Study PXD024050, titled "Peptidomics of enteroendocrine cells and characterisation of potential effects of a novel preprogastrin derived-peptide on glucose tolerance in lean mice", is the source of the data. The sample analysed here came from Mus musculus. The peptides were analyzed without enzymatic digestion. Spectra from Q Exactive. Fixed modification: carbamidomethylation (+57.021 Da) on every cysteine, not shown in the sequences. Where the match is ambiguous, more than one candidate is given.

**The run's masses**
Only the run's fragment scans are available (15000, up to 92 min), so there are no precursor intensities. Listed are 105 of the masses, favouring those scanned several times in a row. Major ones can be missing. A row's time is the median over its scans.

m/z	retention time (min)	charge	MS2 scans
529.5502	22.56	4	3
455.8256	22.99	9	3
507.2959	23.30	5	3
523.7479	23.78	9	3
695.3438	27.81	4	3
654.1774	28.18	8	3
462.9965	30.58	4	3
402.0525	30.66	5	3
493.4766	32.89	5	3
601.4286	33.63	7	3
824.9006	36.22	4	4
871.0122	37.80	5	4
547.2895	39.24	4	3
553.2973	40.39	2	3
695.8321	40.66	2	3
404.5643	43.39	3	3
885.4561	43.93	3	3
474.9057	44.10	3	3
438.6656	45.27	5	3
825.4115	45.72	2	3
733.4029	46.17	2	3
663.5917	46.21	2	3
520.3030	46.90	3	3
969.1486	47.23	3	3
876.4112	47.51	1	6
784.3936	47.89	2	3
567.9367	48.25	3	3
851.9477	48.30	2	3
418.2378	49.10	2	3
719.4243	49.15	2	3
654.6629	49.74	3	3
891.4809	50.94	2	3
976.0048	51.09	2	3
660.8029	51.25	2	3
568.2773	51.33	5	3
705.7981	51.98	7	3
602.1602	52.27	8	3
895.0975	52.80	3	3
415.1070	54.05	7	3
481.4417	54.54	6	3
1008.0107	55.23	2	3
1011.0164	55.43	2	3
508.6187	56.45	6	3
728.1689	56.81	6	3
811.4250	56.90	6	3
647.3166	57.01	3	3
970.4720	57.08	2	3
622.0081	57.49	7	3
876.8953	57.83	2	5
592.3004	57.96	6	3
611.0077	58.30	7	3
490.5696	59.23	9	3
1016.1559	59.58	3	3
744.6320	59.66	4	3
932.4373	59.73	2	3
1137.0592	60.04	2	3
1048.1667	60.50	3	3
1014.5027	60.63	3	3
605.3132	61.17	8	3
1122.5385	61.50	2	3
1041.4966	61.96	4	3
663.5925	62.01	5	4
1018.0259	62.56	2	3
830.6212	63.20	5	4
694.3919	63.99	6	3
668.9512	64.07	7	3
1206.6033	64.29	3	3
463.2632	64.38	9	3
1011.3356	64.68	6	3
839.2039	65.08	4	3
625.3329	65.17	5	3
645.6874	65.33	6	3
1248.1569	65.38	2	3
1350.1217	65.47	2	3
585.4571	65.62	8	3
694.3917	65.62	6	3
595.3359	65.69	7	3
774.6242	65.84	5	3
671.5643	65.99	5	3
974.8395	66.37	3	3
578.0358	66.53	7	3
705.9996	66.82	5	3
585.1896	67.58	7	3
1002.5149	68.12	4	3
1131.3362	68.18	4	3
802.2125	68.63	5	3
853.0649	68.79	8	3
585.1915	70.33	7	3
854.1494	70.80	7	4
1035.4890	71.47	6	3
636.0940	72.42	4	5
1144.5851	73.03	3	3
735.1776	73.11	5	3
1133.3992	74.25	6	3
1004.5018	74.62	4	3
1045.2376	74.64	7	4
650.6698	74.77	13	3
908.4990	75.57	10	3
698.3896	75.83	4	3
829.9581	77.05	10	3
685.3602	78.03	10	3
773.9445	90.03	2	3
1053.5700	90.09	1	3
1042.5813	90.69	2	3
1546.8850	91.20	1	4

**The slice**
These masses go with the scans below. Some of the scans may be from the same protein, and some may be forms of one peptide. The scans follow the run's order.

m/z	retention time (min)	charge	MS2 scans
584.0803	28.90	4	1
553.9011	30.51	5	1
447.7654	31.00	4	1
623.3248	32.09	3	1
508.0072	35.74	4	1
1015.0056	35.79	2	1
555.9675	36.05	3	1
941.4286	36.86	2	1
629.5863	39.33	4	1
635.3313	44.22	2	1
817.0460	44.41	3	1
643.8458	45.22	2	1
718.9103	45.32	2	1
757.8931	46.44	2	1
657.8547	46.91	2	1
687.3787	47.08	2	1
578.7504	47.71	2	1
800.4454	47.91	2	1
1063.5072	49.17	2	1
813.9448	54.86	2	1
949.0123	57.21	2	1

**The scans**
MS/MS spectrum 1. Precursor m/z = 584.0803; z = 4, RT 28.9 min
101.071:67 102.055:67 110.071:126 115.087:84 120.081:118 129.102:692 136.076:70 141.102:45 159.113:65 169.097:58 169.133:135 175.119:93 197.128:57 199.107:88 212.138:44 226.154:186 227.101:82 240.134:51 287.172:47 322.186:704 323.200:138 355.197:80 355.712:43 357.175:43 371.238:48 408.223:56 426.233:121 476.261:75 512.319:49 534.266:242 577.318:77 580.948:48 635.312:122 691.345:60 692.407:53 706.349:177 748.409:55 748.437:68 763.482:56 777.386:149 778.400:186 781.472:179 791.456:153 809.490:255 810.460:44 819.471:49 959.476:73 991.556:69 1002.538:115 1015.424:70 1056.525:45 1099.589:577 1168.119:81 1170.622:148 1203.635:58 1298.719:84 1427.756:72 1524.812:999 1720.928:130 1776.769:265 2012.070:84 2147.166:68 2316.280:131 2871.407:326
Best match: KGTPKTPVPEKAPPKAATPDFR
Est. probability: 0.99
Source protein: Myosin light chain kinase, smooth muscle (Mylk, Q6PDN3)
Ion assignments:
- y14+, 1524.812
- y2+, 322.186
- y10+, 1099.589
- b8+, 809.490
- y4+, 534.266
- internal PK, 226.154
- y6+, 706.349
- y7+, 777.386
- y11+, 1170.622
- internal PV-CO, 169.133
- y16+, 1720.928
- y5+, 635.312
- internal PEKA, 426.233
- F immonium, 120.081
- y9+, 1002.538
- y1+, 175.119
- internal TP, 199.107
- y12+, 1298.719
- internal PE, 227.101
- internal PEK, 355.197
- y13+, 1427.756
- E immonium, 102.055
- b2-NH3+, 169.097
- internal PV, 197.128
- b7-H2O+, 692.407
- b5+, 512.319
- b3+, 287.172
- b7++, 355.712

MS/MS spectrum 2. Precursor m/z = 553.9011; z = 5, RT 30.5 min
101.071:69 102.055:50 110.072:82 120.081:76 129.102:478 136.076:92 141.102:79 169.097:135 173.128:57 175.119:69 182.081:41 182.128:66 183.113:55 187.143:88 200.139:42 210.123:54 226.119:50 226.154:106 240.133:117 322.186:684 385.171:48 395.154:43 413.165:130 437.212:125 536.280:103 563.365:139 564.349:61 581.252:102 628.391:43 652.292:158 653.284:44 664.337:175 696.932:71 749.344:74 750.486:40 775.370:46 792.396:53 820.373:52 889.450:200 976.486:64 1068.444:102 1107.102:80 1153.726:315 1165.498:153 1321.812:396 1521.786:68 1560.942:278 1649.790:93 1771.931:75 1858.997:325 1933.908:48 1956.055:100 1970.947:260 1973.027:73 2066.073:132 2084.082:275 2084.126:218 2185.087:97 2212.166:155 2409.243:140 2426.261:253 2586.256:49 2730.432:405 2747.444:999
Best match: QVKPKTISEEERKVHSPQQVDFR
Est. probability: 0.99
Source protein: Myosin light chain kinase, smooth muscle (Mylk, Q6PDN3)
Ion assignments:
- y2+, 322.186
- b16-H2O+, 1858.997
- y16+, 1970.947
- b21-H2O+, 2426.261
- b18-H2O+, 2084.126
- y7+, 889.450
- y5+, 664.337
- b19-H2O+, 2212.166
- b5-H2O+, 563.365
- y3+, 437.212
- internal KP, 226.154
- y4+, 536.280
- b17-H2O+, 1956.055
- y18+, 2185.087
- H immonium, 110.072
- F immonium, 120.081
- a1+, 101.071
- y1+, 175.119
- y8+, 976.486
- b5-NH3+, 564.349
- b2-H2O+, 210.123
- y6+, 792.396
- internal PQ, 226.119
- E immonium, 102.055
- y6-NH3+, 775.370
- a2+, 200.139

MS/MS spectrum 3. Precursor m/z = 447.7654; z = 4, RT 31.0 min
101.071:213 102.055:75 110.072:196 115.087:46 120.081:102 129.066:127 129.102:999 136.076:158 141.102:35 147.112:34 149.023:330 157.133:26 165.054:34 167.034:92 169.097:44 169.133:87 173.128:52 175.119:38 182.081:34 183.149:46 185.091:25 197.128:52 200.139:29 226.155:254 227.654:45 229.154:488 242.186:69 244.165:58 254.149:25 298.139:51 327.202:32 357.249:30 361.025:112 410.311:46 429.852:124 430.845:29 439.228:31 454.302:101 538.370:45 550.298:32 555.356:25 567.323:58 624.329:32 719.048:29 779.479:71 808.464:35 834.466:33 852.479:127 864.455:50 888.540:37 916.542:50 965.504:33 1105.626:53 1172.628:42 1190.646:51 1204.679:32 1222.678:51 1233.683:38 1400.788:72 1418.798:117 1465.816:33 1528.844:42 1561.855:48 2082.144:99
Best match: GALKPVGNAKPAETPKPI
Est. probability: 0.99
Source protein: Myosin light chain kinase, smooth muscle (Mylk, Q6PDN3)
Ion assignments:
- y2+, 229.154
- a2+, 101.071
- y8+, 852.479
- b2+, 129.066
- y14+, 1418.798
- y4+, 454.302
- E immonium, 102.055
- y14-H2O+, 1400.788
- internal PVGNAK, 567.323
- y12+, 1222.678
- internal PAE, 298.139
- y4++, 227.654
- b13+, 1233.683
- b9+, 808.464
- y8-H2O+, 834.466
- internal TPK, 327.202
- internal PVGNA, 439.228
- y3+, 357.249
- internal PVG, 254.149

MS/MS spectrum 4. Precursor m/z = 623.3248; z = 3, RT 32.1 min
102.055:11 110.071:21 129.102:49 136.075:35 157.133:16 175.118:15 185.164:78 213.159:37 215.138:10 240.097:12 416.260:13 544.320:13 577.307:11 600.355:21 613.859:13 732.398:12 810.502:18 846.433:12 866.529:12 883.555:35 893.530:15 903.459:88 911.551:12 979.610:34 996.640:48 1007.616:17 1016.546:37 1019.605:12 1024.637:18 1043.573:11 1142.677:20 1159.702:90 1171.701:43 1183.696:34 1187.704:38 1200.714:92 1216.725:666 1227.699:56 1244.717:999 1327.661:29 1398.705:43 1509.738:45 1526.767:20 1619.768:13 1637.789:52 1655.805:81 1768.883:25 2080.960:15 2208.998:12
Best match: VLEQASSHIGNSTQAAVR
Est. probability: 0.99
Source protein: Atlastin-3 (Atl3, Q91YH5)
Ion assignments:
- y9+, 903.459
- y16+, 1655.805
- a2+, 185.164
- y16-H2O+, 1637.789
- y15-NH3+, 1509.738
- y14+, 1398.705
- y10+, 1016.546
- b2+, 213.159
- y13+, 1327.661
- y17+, 1768.883
- H immonium, 110.071
- y15+, 1526.767
- y1+, 175.118
- y5+, 544.320
- y4+, 416.260
- y7+, 732.398
- y8+, 846.433
- y11++, 577.307
- E immonium, 102.055

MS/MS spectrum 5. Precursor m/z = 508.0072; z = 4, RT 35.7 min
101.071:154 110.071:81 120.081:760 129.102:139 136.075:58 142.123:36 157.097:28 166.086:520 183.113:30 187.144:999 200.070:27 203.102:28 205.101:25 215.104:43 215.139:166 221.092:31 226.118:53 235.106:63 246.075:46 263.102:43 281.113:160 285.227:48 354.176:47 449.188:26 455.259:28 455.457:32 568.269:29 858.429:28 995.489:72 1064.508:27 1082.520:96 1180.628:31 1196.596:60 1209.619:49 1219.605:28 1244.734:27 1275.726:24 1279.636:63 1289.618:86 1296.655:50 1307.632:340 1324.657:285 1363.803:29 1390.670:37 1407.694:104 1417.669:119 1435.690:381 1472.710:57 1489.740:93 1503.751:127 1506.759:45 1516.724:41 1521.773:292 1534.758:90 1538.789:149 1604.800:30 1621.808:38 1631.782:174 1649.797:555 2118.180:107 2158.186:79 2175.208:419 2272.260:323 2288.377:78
Best match: TISEEERKVHSPQQVDF
Est. probability: 0.90
Source protein: Myosin light chain kinase, smooth muscle (Mylk, Q6PDN3)
Ion assignments:
- a2+, 187.144
- F immonium, 120.081
- y1+, 166.086
- b13+, 1521.773
- b2+, 215.139
- y2+, 281.113
- Q immonium, 101.071
- b13-H2O+, 1503.751
- H immonium, 110.071
- b11-NH3+, 1279.636
- internal PQ, 226.118
- b11+, 1296.655
- b10+, 1209.619
- internal PQQ, 354.176
- internal VD, 215.104
- y2-H2O+, 263.102
- internal PQQVD, 568.269

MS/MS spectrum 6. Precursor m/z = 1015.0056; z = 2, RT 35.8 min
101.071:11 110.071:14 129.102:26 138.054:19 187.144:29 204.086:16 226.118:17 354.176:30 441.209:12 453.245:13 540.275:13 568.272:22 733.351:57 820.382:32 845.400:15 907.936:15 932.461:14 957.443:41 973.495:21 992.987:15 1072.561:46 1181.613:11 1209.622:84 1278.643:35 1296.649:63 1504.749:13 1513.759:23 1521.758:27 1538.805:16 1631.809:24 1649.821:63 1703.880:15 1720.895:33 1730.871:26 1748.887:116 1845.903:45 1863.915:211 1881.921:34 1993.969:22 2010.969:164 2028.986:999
The same neutral mass as scan 5, at another charge and at about the same time. Shared peaks include that scan's b10+, b11+ and b13+.
Best match: TISEEERKVHSPQQVDF
Est. probability: 0.99
Source protein: Myosin light chain kinase, smooth muscle (Mylk, Q6PDN3)
Ion assignments:
- prec+, 2028.986
- b16+, 1863.915
- b15+, 1748.887
- b10+, 1209.622
- b11+, 1296.649
- b14+, 1649.821
- y6+, 733.351
- b9+, 1072.561
- b16-H2O+, 1845.903
- y8+, 957.443
- b11-H2O+, 1278.643
- a15+, 1720.895
- y7+, 820.382
- internal PQQ, 354.176
- a2+, 187.144
- b13+, 1521.758
- b15-H2O+, 1730.871
- b14-H2O+, 1631.809
- internal PQQVD, 568.272
- b8+, 973.495
- y15++, 907.936
- b7+, 845.400
- H immonium, 110.071
- b16++, 932.461
- internal PQQV, 453.245
- b13-NH3+, 1504.749
- internal SPQQ, 441.209
- Q immonium, 101.071

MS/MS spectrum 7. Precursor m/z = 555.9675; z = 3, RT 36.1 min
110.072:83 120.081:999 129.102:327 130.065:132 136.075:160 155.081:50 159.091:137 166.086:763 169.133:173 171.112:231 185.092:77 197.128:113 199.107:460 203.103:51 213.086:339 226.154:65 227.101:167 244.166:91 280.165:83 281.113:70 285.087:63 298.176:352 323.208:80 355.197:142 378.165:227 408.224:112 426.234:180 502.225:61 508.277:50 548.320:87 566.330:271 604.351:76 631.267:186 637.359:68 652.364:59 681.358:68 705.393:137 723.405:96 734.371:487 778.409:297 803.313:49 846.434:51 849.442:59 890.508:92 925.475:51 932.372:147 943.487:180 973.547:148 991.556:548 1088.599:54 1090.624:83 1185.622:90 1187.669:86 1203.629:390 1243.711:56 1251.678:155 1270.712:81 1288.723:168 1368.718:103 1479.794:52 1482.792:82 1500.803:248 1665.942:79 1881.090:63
Best match: TPVPEKAPPKAATPDF
Est. probability: 0.99
Source protein: Myosin light chain kinase, smooth muscle (Mylk, Q6PDN3)
Ion assignments:
- F immonium, 120.081
- y1+, 166.086
- b2+, 199.107
- b3+, 298.176
- internal PD, 213.086
- internal PPKAAT, 566.330
- b15+, 1500.803
- a2+, 171.112
- y3+, 378.165
- y9+, 943.487
- internal PEKA, 426.234
- internal PV-CO, 169.133
- b13+, 1288.723
- internal PE, 227.101
- internal PEK, 355.197
- b7-H2O+, 705.393
- internal PV, 197.128
- y13+, 1368.718
- b7+, 723.405
- b12+, 1187.669
- b3-H2O+, 280.165
- b15-H2O+, 1482.792
- b13-H2O+, 1270.712
- internal PPK, 323.208
- internal PD-CO, 185.092
- y2+, 281.113
- internal PK, 226.154
- b6+, 652.364
- y9-H2O+, 925.475
- y8+, 846.434

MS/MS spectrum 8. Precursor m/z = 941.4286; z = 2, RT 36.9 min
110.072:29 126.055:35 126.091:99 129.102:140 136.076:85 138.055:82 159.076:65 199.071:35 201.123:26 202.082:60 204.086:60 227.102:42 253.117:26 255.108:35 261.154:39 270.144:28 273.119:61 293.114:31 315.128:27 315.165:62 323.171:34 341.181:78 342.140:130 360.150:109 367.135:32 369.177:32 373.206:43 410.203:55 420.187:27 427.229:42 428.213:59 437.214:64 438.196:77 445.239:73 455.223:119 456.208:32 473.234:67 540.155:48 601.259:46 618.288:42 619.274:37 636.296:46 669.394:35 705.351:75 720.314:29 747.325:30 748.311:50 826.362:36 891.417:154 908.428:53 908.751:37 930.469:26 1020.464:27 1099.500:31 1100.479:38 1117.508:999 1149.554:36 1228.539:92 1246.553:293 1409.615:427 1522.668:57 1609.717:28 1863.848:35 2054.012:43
Best match: SANSLYEPEGERQESSV
Est. probability: 0.99
Source protein: Arf-GAP with coiled-coil, ANK repeat and PH domain-containing protein 2 (Acap2, Q6ZQK5)
Ion assignments:
- y10+, 1117.508
- y12+, 1409.615
- y11+, 1246.553
- y8+, 891.417
- b4-H2O+, 342.140
- b5-H2O+, 455.223
- b4+, 360.150
- y11-H2O+, 1228.539
- Y immonium, 136.076
- y6+, 705.351
- a5+, 445.239
- b5+, 473.234
- b2+, 159.076
- internal NSL, 315.165
- b3+, 273.119
- internal NS, 202.082
- b7-NH3+, 748.311
- b6+, 636.296
- b6-H2O+, 618.288
- internal EP, 227.102
- y10-NH3+, 1100.479
- b6-NH3+, 619.274
- b3-H2O+, 255.108
- b5-NH3+, 456.208
- y10-H2O+, 1099.500
- internal YE, 293.114
- b7-H2O+, 747.325
- y14+, 1609.717
- y9+, 1020.464
- internal SL, 201.123

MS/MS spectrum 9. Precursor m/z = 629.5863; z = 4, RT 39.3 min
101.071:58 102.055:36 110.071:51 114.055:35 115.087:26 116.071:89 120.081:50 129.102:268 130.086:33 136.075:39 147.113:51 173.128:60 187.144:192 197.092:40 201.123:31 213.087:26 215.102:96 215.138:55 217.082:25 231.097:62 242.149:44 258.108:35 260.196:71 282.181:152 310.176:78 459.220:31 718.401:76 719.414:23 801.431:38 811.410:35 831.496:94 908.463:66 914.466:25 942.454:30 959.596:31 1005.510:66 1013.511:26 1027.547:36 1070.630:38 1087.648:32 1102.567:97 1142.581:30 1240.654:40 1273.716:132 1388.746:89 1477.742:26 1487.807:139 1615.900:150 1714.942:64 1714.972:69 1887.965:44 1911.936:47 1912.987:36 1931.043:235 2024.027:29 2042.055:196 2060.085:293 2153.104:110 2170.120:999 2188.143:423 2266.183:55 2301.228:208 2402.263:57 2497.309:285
Best match: [Acetyl]-ATLQESEVKVDGEQKLSKNELK
Est. probability: 0.99
Source protein: Lysine--tRNA ligase (Kars1, Q99MN1)
Ion assignments:
- y19-H2O+, 2170.120
- y19+, 2188.143
- y18+, 2060.085
- y1-H2O+, 129.102
- y17+, 1931.043
- y20+, 2301.228
- internal TL-CO, 187.144
- y14+, 1615.900
- y13+, 1487.807
- y11+, 1273.716
- b2+, 215.102
- y7+, 831.496
- y12+, 1388.746
- b3-H2O+, 310.176
- y2+, 260.196
- y15+, 1714.972
- internal LS-CO, 173.128
- Q immonium, 101.071
- y21+, 2402.263
- internal TL, 215.138
- y1+, 147.113
- internal LQ, 242.149
- b2-H2O+, 197.092
- y9-NH3+, 1070.630
- y21+++, 801.431
- E immonium, 102.055
- internal QE, 258.108
- b1+, 114.055
- y1-NH3+, 130.086
- y9+, 1087.648
- internal LS, 201.123
- y8+, 959.596
- internal SKNE, 459.220
- internal ES, 217.082

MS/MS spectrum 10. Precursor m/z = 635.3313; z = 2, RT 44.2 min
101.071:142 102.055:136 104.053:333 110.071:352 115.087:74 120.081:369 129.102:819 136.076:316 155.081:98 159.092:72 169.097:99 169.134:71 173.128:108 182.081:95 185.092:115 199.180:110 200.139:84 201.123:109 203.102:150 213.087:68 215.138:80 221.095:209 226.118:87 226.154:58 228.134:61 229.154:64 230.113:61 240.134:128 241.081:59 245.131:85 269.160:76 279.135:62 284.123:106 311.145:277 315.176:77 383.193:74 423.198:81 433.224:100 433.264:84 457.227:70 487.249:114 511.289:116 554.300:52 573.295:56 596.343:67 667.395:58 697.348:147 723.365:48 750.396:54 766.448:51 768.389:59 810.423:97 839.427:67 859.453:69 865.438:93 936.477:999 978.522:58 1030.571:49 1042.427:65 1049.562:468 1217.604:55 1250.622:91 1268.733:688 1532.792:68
Best match: PGEVKADPAALMA
Est. probability: 0.99
Source protein: Retinal dehydrogenase 2 (Aldh1a2, Q62148)
Ion assignments:
- b10+, 936.477
- b11+, 1049.562
- M immonium, 104.053
- y2+, 221.095
- b7+, 697.348
- E immonium, 102.055
- internal PAA, 240.134
- b5+, 511.289
- b3+, 284.123
- b9++, 433.224
- b2+, 155.081
- b9+, 865.438
- b4+, 383.193

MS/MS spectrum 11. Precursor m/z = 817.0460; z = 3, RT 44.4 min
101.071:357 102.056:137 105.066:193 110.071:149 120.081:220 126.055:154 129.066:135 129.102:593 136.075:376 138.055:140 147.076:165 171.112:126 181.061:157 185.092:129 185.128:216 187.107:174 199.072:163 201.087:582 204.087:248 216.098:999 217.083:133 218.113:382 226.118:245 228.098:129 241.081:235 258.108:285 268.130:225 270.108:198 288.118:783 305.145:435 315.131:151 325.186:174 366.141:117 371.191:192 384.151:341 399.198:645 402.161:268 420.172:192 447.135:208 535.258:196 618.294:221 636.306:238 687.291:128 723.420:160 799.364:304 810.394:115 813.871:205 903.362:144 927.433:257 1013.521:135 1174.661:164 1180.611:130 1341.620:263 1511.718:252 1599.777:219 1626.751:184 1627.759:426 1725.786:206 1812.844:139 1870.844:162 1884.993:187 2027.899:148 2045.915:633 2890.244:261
Best match: SSTGSPTSPINAEKLESEDDVSQA
Est. probability: 0.60
Source protein: Myosin light chain kinase, smooth muscle (Mylk, Q6PDN3), if the peptide is right
Ion assignments:
- y3-NH3+, 288.118
- b20+, 2045.915
- y2-NH3+, 201.087
- y3+, 305.145
- y2+, 218.113
- Q immonium, 101.071
- b3-H2O+, 258.108
- b5-H2O+, 402.161
- b16+, 1599.777
- internal SEDD, 447.135
- b5+, 420.172
- internal PIN, 325.186
- a2+, 147.076
- b4-H2O+, 315.131
- b20-H2O+, 2027.899
- E immonium, 102.056
- b8-H2O+, 687.291

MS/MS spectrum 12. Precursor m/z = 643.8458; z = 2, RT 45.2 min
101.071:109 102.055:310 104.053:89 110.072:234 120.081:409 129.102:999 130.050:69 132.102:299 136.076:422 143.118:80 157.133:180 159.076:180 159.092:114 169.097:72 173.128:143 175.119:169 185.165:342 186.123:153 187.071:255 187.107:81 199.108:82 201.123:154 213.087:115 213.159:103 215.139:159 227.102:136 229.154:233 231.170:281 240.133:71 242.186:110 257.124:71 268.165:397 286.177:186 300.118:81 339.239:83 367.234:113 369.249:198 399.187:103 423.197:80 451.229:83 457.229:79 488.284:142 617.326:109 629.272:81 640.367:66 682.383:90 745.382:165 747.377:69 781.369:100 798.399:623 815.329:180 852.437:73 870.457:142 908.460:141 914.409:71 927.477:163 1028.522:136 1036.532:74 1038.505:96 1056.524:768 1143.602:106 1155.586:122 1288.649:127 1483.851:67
Best match: KLPSDVTEGEVI
Est. probability: 0.99
Source protein: Polypyrimidine tract-binding protein 1 (Ptbp1, P17225)
Ion assignments:
- b10+, 1056.524
- E immonium, 102.055
- y1+, 132.102
- y2+, 231.170
- b9+, 927.477
- b8+, 870.457
- a10+, 1028.522
- b11+, 1155.586
- b2+, 242.186
- y2-H2O+, 213.159
- b10-H2O+, 1038.505
- b3+, 339.239
- b8-H2O+, 852.437
- b6+, 640.367

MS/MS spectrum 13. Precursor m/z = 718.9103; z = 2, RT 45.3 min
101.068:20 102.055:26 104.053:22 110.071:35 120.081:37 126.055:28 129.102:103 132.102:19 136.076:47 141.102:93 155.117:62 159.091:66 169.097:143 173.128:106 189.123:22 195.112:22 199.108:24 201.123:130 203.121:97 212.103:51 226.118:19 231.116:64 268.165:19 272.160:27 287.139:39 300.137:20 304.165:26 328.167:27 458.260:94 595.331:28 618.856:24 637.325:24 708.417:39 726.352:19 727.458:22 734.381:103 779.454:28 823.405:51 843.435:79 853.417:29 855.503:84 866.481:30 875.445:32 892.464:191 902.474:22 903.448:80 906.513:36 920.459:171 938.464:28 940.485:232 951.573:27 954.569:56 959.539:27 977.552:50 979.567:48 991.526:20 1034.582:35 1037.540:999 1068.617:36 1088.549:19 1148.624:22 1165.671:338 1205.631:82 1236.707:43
Best match: TVAPNVQRIPTAGI
Est. probability: 0.99
Source protein: RNA-binding protein 47 (Rbm47, Q91WT8)
Ion assignments:
- y11+, 1165.671
- b2+, 201.123
- a2+, 173.128
- y5+, 458.260
- y8+, 855.503
- y9+, 954.569
- b9+, 979.567
- y12+, 1236.707
- internal PNVQRI, 708.417
- y10+, 1068.617
- b8+, 866.481
- internal PNVQR, 595.331
- a9+, 951.573
- b3+, 272.160
- y12++, 618.856
- y2+, 189.123
- y1+, 132.102
- internal VAP, 268.165

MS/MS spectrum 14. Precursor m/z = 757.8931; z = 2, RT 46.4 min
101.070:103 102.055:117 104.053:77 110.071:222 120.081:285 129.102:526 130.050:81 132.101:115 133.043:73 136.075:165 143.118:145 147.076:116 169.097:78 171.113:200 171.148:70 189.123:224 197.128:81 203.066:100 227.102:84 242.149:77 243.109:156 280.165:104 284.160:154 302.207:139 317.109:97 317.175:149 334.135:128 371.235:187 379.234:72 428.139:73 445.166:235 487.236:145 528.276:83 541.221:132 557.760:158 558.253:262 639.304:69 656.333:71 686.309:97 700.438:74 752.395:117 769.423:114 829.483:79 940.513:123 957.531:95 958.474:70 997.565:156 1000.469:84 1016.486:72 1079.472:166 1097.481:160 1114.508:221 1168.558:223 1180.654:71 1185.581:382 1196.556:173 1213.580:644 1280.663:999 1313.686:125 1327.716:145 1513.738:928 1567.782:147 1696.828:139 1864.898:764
Best match: SDNQLQEGKNVIGL
Est. probability: 0.99
Source protein: Transgelin-2 (Tagln2, Q9WVA4)
Ion assignments:
- b11+, 1213.580
- a11+, 1185.581
- b5+, 558.253
- b4+, 445.166
- y2+, 189.123
- b10+, 1114.508
- y2-H2O+, 171.113
- b11-NH3+, 1196.556
- b10-NH3+, 1097.481
- b10++, 557.760
- y3+, 302.207
- b5-NH3+, 541.221
- y9-NH3+, 940.513
- E immonium, 102.055
- y1+, 132.101
- Q immonium, 101.070
- b2+, 203.066
- b3+, 317.109
- b6+, 686.309
- y9+, 957.531
- b9+, 1000.469
- y8+, 829.483
- y7+, 700.438
- b4-NH3+, 428.139
- y11-H2O+, 1180.654

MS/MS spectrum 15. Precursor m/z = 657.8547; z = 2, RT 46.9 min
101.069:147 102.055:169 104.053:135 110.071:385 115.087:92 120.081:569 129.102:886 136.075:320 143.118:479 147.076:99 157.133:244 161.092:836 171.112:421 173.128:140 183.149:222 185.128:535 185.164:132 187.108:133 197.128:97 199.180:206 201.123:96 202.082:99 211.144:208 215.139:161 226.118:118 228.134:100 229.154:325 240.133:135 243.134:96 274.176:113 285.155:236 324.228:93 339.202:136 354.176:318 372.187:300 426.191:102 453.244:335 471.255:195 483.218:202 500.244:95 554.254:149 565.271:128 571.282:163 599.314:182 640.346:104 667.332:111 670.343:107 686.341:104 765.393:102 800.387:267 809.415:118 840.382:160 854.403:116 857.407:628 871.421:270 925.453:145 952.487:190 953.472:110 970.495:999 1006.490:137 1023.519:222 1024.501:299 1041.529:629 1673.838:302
Best match: AVNSVQSGNLALAA
Est. probability: 0.99
Source protein: Polypyrimidine tract-binding protein 1 (Ptbp1, P17225)
Ion assignments:
- b10+, 970.495
- y2+, 161.092
- b11+, 1041.529
- b9+, 857.407
- internal LA, 185.128
- a2+, 143.118
- b2+, 171.112
- b5-H2O+, 453.244
- b4-H2O+, 354.176
- b4+, 372.187
- b11-NH3+, 1024.501
- internal LA-CO, 157.133
- b3+, 285.155
- b11-H2O+, 1023.519
- b5+, 471.255
- b10-H2O+, 952.487
- b6+, 599.314
- b9-NH3+, 840.382
- Q immonium, 101.069
- internal SV, 187.108
- y3+, 274.176
- b10-NH3+, 953.472
- b7+, 686.341
- internal VQ, 228.134
- internal NS, 202.082

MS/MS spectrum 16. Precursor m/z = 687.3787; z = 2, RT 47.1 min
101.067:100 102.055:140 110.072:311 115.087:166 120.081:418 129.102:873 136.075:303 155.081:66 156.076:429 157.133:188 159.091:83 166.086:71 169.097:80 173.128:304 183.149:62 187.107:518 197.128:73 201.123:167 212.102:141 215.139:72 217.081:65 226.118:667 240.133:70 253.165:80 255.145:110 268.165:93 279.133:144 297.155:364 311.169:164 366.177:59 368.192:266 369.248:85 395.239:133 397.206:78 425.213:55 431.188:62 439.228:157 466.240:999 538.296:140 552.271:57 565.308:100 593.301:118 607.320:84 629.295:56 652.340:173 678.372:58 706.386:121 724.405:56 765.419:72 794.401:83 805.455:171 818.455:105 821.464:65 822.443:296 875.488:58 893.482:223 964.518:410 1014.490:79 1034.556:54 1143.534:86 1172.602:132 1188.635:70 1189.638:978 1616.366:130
Best match: AIPQAAGLSVPNVH
Est. probability: 0.99
Source protein: Polypyrimidine tract-binding protein 1 (Ptbp1, P17225)
Ion assignments:
- y4+, 466.240
- y12+, 1189.638
- y1+, 156.076
- y10+, 964.518
- internal PQA, 297.155
- H immonium, 110.072
- y8+, 822.443
- internal PQAA, 368.192
- y9+, 893.482
- a2+, 157.133
- y6+, 652.340
- internal VPN, 311.169
- internal PQAAGL, 538.296
- y12-NH3+, 1172.602
- y2+, 255.145
- y5+, 565.308
- y7+, 765.419
- prec-H2O++, 678.372
- internal PQAAG, 425.213

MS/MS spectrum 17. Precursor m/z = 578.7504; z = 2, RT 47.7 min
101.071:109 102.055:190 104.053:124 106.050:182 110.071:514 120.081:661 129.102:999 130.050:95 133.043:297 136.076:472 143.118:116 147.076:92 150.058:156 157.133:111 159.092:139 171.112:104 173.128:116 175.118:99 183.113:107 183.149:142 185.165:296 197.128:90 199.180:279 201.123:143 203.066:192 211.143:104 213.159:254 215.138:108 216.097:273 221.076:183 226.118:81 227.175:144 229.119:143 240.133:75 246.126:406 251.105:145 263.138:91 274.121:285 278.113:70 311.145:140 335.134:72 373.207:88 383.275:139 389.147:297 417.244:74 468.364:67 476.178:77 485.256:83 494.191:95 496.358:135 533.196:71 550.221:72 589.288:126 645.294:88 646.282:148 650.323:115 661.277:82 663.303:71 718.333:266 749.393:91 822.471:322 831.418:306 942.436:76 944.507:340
Best match: NTNYGICLDS
Est. probability: 0.95
Source protein: Colipase (Clps, Q9CQC2)
Ion assignments:
- Y immonium, 136.076
- C(cam) immonium, 133.043
- b2+, 216.097
- y2-H2O+, 203.066
- y2+, 221.076
- y1+, 106.050
- b6-NH3+, 646.282
- y4+, 494.191
- b6-H2O+, 645.294
- b4-NH3+, 476.178
- b5+, 550.221
- b5-NH3+, 533.196
- b6+, 663.303

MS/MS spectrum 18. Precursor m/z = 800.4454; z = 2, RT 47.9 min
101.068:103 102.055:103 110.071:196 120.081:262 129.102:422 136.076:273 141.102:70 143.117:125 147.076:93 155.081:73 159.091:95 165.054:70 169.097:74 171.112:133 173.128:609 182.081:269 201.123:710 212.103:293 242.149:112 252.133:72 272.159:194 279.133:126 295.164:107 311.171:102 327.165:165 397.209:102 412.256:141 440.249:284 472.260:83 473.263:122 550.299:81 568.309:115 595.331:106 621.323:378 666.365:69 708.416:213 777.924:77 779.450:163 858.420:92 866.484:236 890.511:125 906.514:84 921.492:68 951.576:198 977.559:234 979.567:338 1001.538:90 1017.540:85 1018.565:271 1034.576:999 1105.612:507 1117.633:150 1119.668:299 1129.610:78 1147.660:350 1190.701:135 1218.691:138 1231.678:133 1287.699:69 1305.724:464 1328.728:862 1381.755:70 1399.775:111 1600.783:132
Relative to scan 13, the neutral mass is about 163.07 Da heavier. Recurring here: scan 13's b2+, b3+, b8+ and b9+. Moved by the same mass: that scan's y1+ to 295.164 (y2+ here), y5+ to 621.323 (y6+ here), y8+ to 1018.565 (y9+ here), y9+ to 1117.633 (y10+ here), y10+ to 1231.678 (y11+ here).
Best match: TVAPNVQRIPTAGIY
Est. probability: 0.95
Source protein: RNA-binding protein 47 (Rbm47, Q91WT8)
Ion assignments:
- y12+, 1328.728
- b2+, 201.123
- a2+, 173.128
- b13+, 1305.724
- y6+, 621.323
- b9+, 979.567
- internal PN, 212.103
- internal PTAGI, 440.249
- Y immonium, 136.076
- y9+, 1018.565
- y1+, 182.081
- b8+, 866.484
- internal PNVQRI, 708.416
- a9+, 951.576
- b3+, 272.159
- internal PTAG, 327.165
- y10+, 1117.633
- internal VA, 171.112
- y11+, 1231.678
- internal VA-CO, 143.117
- y8+, 890.511
- internal AGI, 242.149
- y13+, 1399.775
- y2+, 295.164
- internal PNVQR, 595.331
- internal PNV, 311.171
- y9-NH3+, 1001.538
- internal AP, 169.097
- y13-H2O+, 1381.755
- internal AP-CO, 141.102

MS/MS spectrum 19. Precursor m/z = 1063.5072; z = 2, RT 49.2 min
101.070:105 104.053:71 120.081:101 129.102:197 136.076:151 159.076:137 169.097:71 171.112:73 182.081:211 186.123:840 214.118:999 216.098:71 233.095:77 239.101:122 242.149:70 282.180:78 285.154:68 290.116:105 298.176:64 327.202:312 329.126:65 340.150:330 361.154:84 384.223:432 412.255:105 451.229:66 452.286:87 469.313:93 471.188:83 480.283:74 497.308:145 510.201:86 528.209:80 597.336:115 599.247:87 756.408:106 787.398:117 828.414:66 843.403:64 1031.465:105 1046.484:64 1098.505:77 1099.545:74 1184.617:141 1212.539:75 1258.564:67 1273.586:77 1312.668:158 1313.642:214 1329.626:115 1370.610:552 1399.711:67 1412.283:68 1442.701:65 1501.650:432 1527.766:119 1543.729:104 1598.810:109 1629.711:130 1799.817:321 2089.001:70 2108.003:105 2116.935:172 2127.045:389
Best match: NVIGLQMGTNRGASQAGMTGY
Est. probability: 0.99
Source protein: Transgelin-2 (Tagln2, Q9WVA4)
Ion assignments:
- b2+, 214.118
- a2+, 186.123
- y14+, 1370.610
- b4+, 384.223
- y15+, 1501.650
- y3+, 340.150
- y18+, 1799.817
- b3+, 327.202
- y1+, 182.081
- b13+, 1312.668
- Y immonium, 136.076
- b5+, 497.308
- b11+, 1184.617
- internal GT, 159.076
- y16+, 1629.711
- y2+, 239.101
- b15+, 1527.766
- b16+, 1598.810
- b7+, 756.408
- Q immonium, 101.070
- internal MGT, 290.116
- internal IGLQ, 412.255
- a5+, 469.313
- y6+, 599.247
- y5-H2O+, 510.201
- internal AGMT, 361.154
- y4+, 471.188
- y5+, 528.209
- y11+, 1098.505
- internal MT, 233.095
- y12+, 1212.539
- b5-NH3+, 480.283
- internal IG, 171.112
- M immonium, 104.053
- internal TN, 216.098
- internal LQ, 242.149
- b14+, 1399.711
- b17++, 828.414

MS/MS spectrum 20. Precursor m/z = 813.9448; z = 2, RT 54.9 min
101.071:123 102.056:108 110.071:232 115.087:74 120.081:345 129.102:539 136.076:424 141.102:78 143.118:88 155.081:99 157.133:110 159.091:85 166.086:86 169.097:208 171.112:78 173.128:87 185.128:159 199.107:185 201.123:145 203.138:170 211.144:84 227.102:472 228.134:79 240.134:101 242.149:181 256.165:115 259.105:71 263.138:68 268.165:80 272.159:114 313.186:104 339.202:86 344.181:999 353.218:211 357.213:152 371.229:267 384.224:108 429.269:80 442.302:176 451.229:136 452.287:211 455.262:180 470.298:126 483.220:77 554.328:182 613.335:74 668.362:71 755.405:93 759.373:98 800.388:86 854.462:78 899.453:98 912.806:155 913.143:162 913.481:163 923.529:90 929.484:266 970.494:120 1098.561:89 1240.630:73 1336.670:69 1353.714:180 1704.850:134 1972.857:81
Best match: AALQAVNSVQSGNLALA
Est. probability: 0.90
Source protein: Polypyrimidine tract-binding protein 1 (Ptbp1, P17225)
Ion assignments:
- b6+, 554.328
- b5+, 455.262
- b14+, 1353.714
- y2+, 203.138
- y2-H2O+, 185.128
- Q immonium, 101.071
- b3+, 256.165
- b4+, 384.224
- b8+, 755.405
- b9+, 854.462
- a2+, 115.087
- b13+, 1240.630
- b7+, 668.362
- b14-NH3+, 1336.670

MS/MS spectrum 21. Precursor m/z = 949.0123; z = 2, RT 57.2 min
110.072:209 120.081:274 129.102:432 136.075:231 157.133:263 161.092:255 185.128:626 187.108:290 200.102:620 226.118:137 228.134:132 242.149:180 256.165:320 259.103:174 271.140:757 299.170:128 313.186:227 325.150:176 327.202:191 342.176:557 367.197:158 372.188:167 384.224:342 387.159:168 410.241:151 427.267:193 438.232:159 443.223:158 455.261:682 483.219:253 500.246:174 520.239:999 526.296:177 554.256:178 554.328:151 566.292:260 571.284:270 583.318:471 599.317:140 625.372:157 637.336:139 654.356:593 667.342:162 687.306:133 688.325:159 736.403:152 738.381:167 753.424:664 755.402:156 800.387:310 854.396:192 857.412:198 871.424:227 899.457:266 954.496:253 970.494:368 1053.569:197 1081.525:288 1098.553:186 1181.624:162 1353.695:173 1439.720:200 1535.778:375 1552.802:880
Against scan 15, this peptide measures about 582.32 Da heavier. Shared peaks include that scan's y2+. Shifted by that mass: that scan's b2+ to 753.424 (b8+ here), b4+ to 954.496 (b10+ here), b5+ to 1053.569 (b11+ here), b6+ to 1181.624 (b12+ here), b9+ to 1439.720 (b15+ here).
Best match: AQAALQAVNSVQSGNLALAA
Est. probability: 0.99
Source protein: Polypyrimidine tract-binding protein 1 (Ptbp1, P17225)
Ion assignments:
- b16+, 1552.802
- b3+, 271.140
- b5+, 455.261
- b8+, 753.424
- internal AL, 185.128
- b2+, 200.102
- b7+, 654.356
- b4+, 342.176
- b6+, 583.318
- b16-NH3+, 1535.778
- internal QAAL, 384.224
- y3-H2O+, 256.165
- internal SV, 187.108
- internal AL-CO, 157.133
- b6-NH3+, 566.292
- y2+, 161.092
- b10+, 954.496
- internal ALQ, 313.186
- b15+, 1439.720
- b11+, 1053.569
- a5+, 427.267
- y4-H2O+, 327.202
- internal LQ, 242.149
- b4-NH3+, 325.150
- internal SGN, 259.103
- internal QSGN, 387.159
- internal AVNS, 372.188
- b12+, 1181.624
- b5-NH3+, 438.232
- b8-NH3+, 736.403
- internal VQ, 228.134
- internal QAV, 299.170

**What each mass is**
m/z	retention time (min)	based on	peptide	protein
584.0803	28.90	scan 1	KGTPKTPVPEKAPPKAATPDFR	Mylk
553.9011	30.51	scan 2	QVKPKTISEEERKVHSPQQVDFR	Mylk
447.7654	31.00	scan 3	GALKPVGNAKPAETPKPI	Mylk
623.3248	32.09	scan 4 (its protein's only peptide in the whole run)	VLEQASSHIGNSTQAAVR	Atl3 (rests on one peptide)
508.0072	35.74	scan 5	TISEEERKVHSPQQVDF	Mylk
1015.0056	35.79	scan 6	TISEEERKVHSPQQVDF	Mylk
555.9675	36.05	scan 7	TPVPEKAPPKAATPDF	Mylk
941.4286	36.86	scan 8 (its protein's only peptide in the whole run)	SANSLYEPEGERQESSV	Acap2 (rests on one peptide)
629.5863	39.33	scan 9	[Acetyl]-ATLQESEVKVDGEQKLSKNELK	Kars1
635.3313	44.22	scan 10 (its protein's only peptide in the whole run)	PGEVKADPAALMA	Aldh1a2 (rests on one peptide)
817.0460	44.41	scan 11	SSTGSPTSPINAEKLESEDDVSQA (uncertain)	Mylk, if the peptide is right
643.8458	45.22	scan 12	KLPSDVTEGEVI	Ptbp1
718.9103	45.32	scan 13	TVAPNVQRIPTAGI	Rbm47
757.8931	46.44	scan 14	SDNQLQEGKNVIGL	Tagln2
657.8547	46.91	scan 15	AVNSVQSGNLALAA	Ptbp1
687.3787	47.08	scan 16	AIPQAAGLSVPNVH	Ptbp1
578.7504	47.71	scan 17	NTNYGICLDS	Clps
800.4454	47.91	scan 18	TVAPNVQRIPTAGIY	Rbm47
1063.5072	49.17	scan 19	NVIGLQMGTNRGASQAGMTGY	Tagln2
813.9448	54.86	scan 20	AALQAVNSVQSGNLALA	Ptbp1
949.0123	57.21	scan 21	AQAALQAVNSVQSGNLALAA	Ptbp1

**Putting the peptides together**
- Scans 1, 2, 3, 5, 6 and 7: 5 peptides of Myosin light chain kinase, smooth muscle (Mylk, Q6PDN3). These scans cover residues 920-942, 948-969 and 1008-1025 of its 1941 residues. Scan 11 may belong here too.
- Scans 12, 15, 16, 20 and 21: 5 peptides of Polypyrimidine tract-binding protein 1 (Ptbp1, P17225). These scans cover residues 64-75, 146-165 and 317-330 of its 555 residues.
- Scans 13 and 18: 2 peptides of RNA-binding protein 47 (Rbm47, Q91WT8). These scans cover residues 523-537 of its 590 residues.
- Scans 14 and 19: 2 peptides of Transgelin-2 (Tagln2, Q9WVA4). These scans cover residues 163-192 of its 199 residues.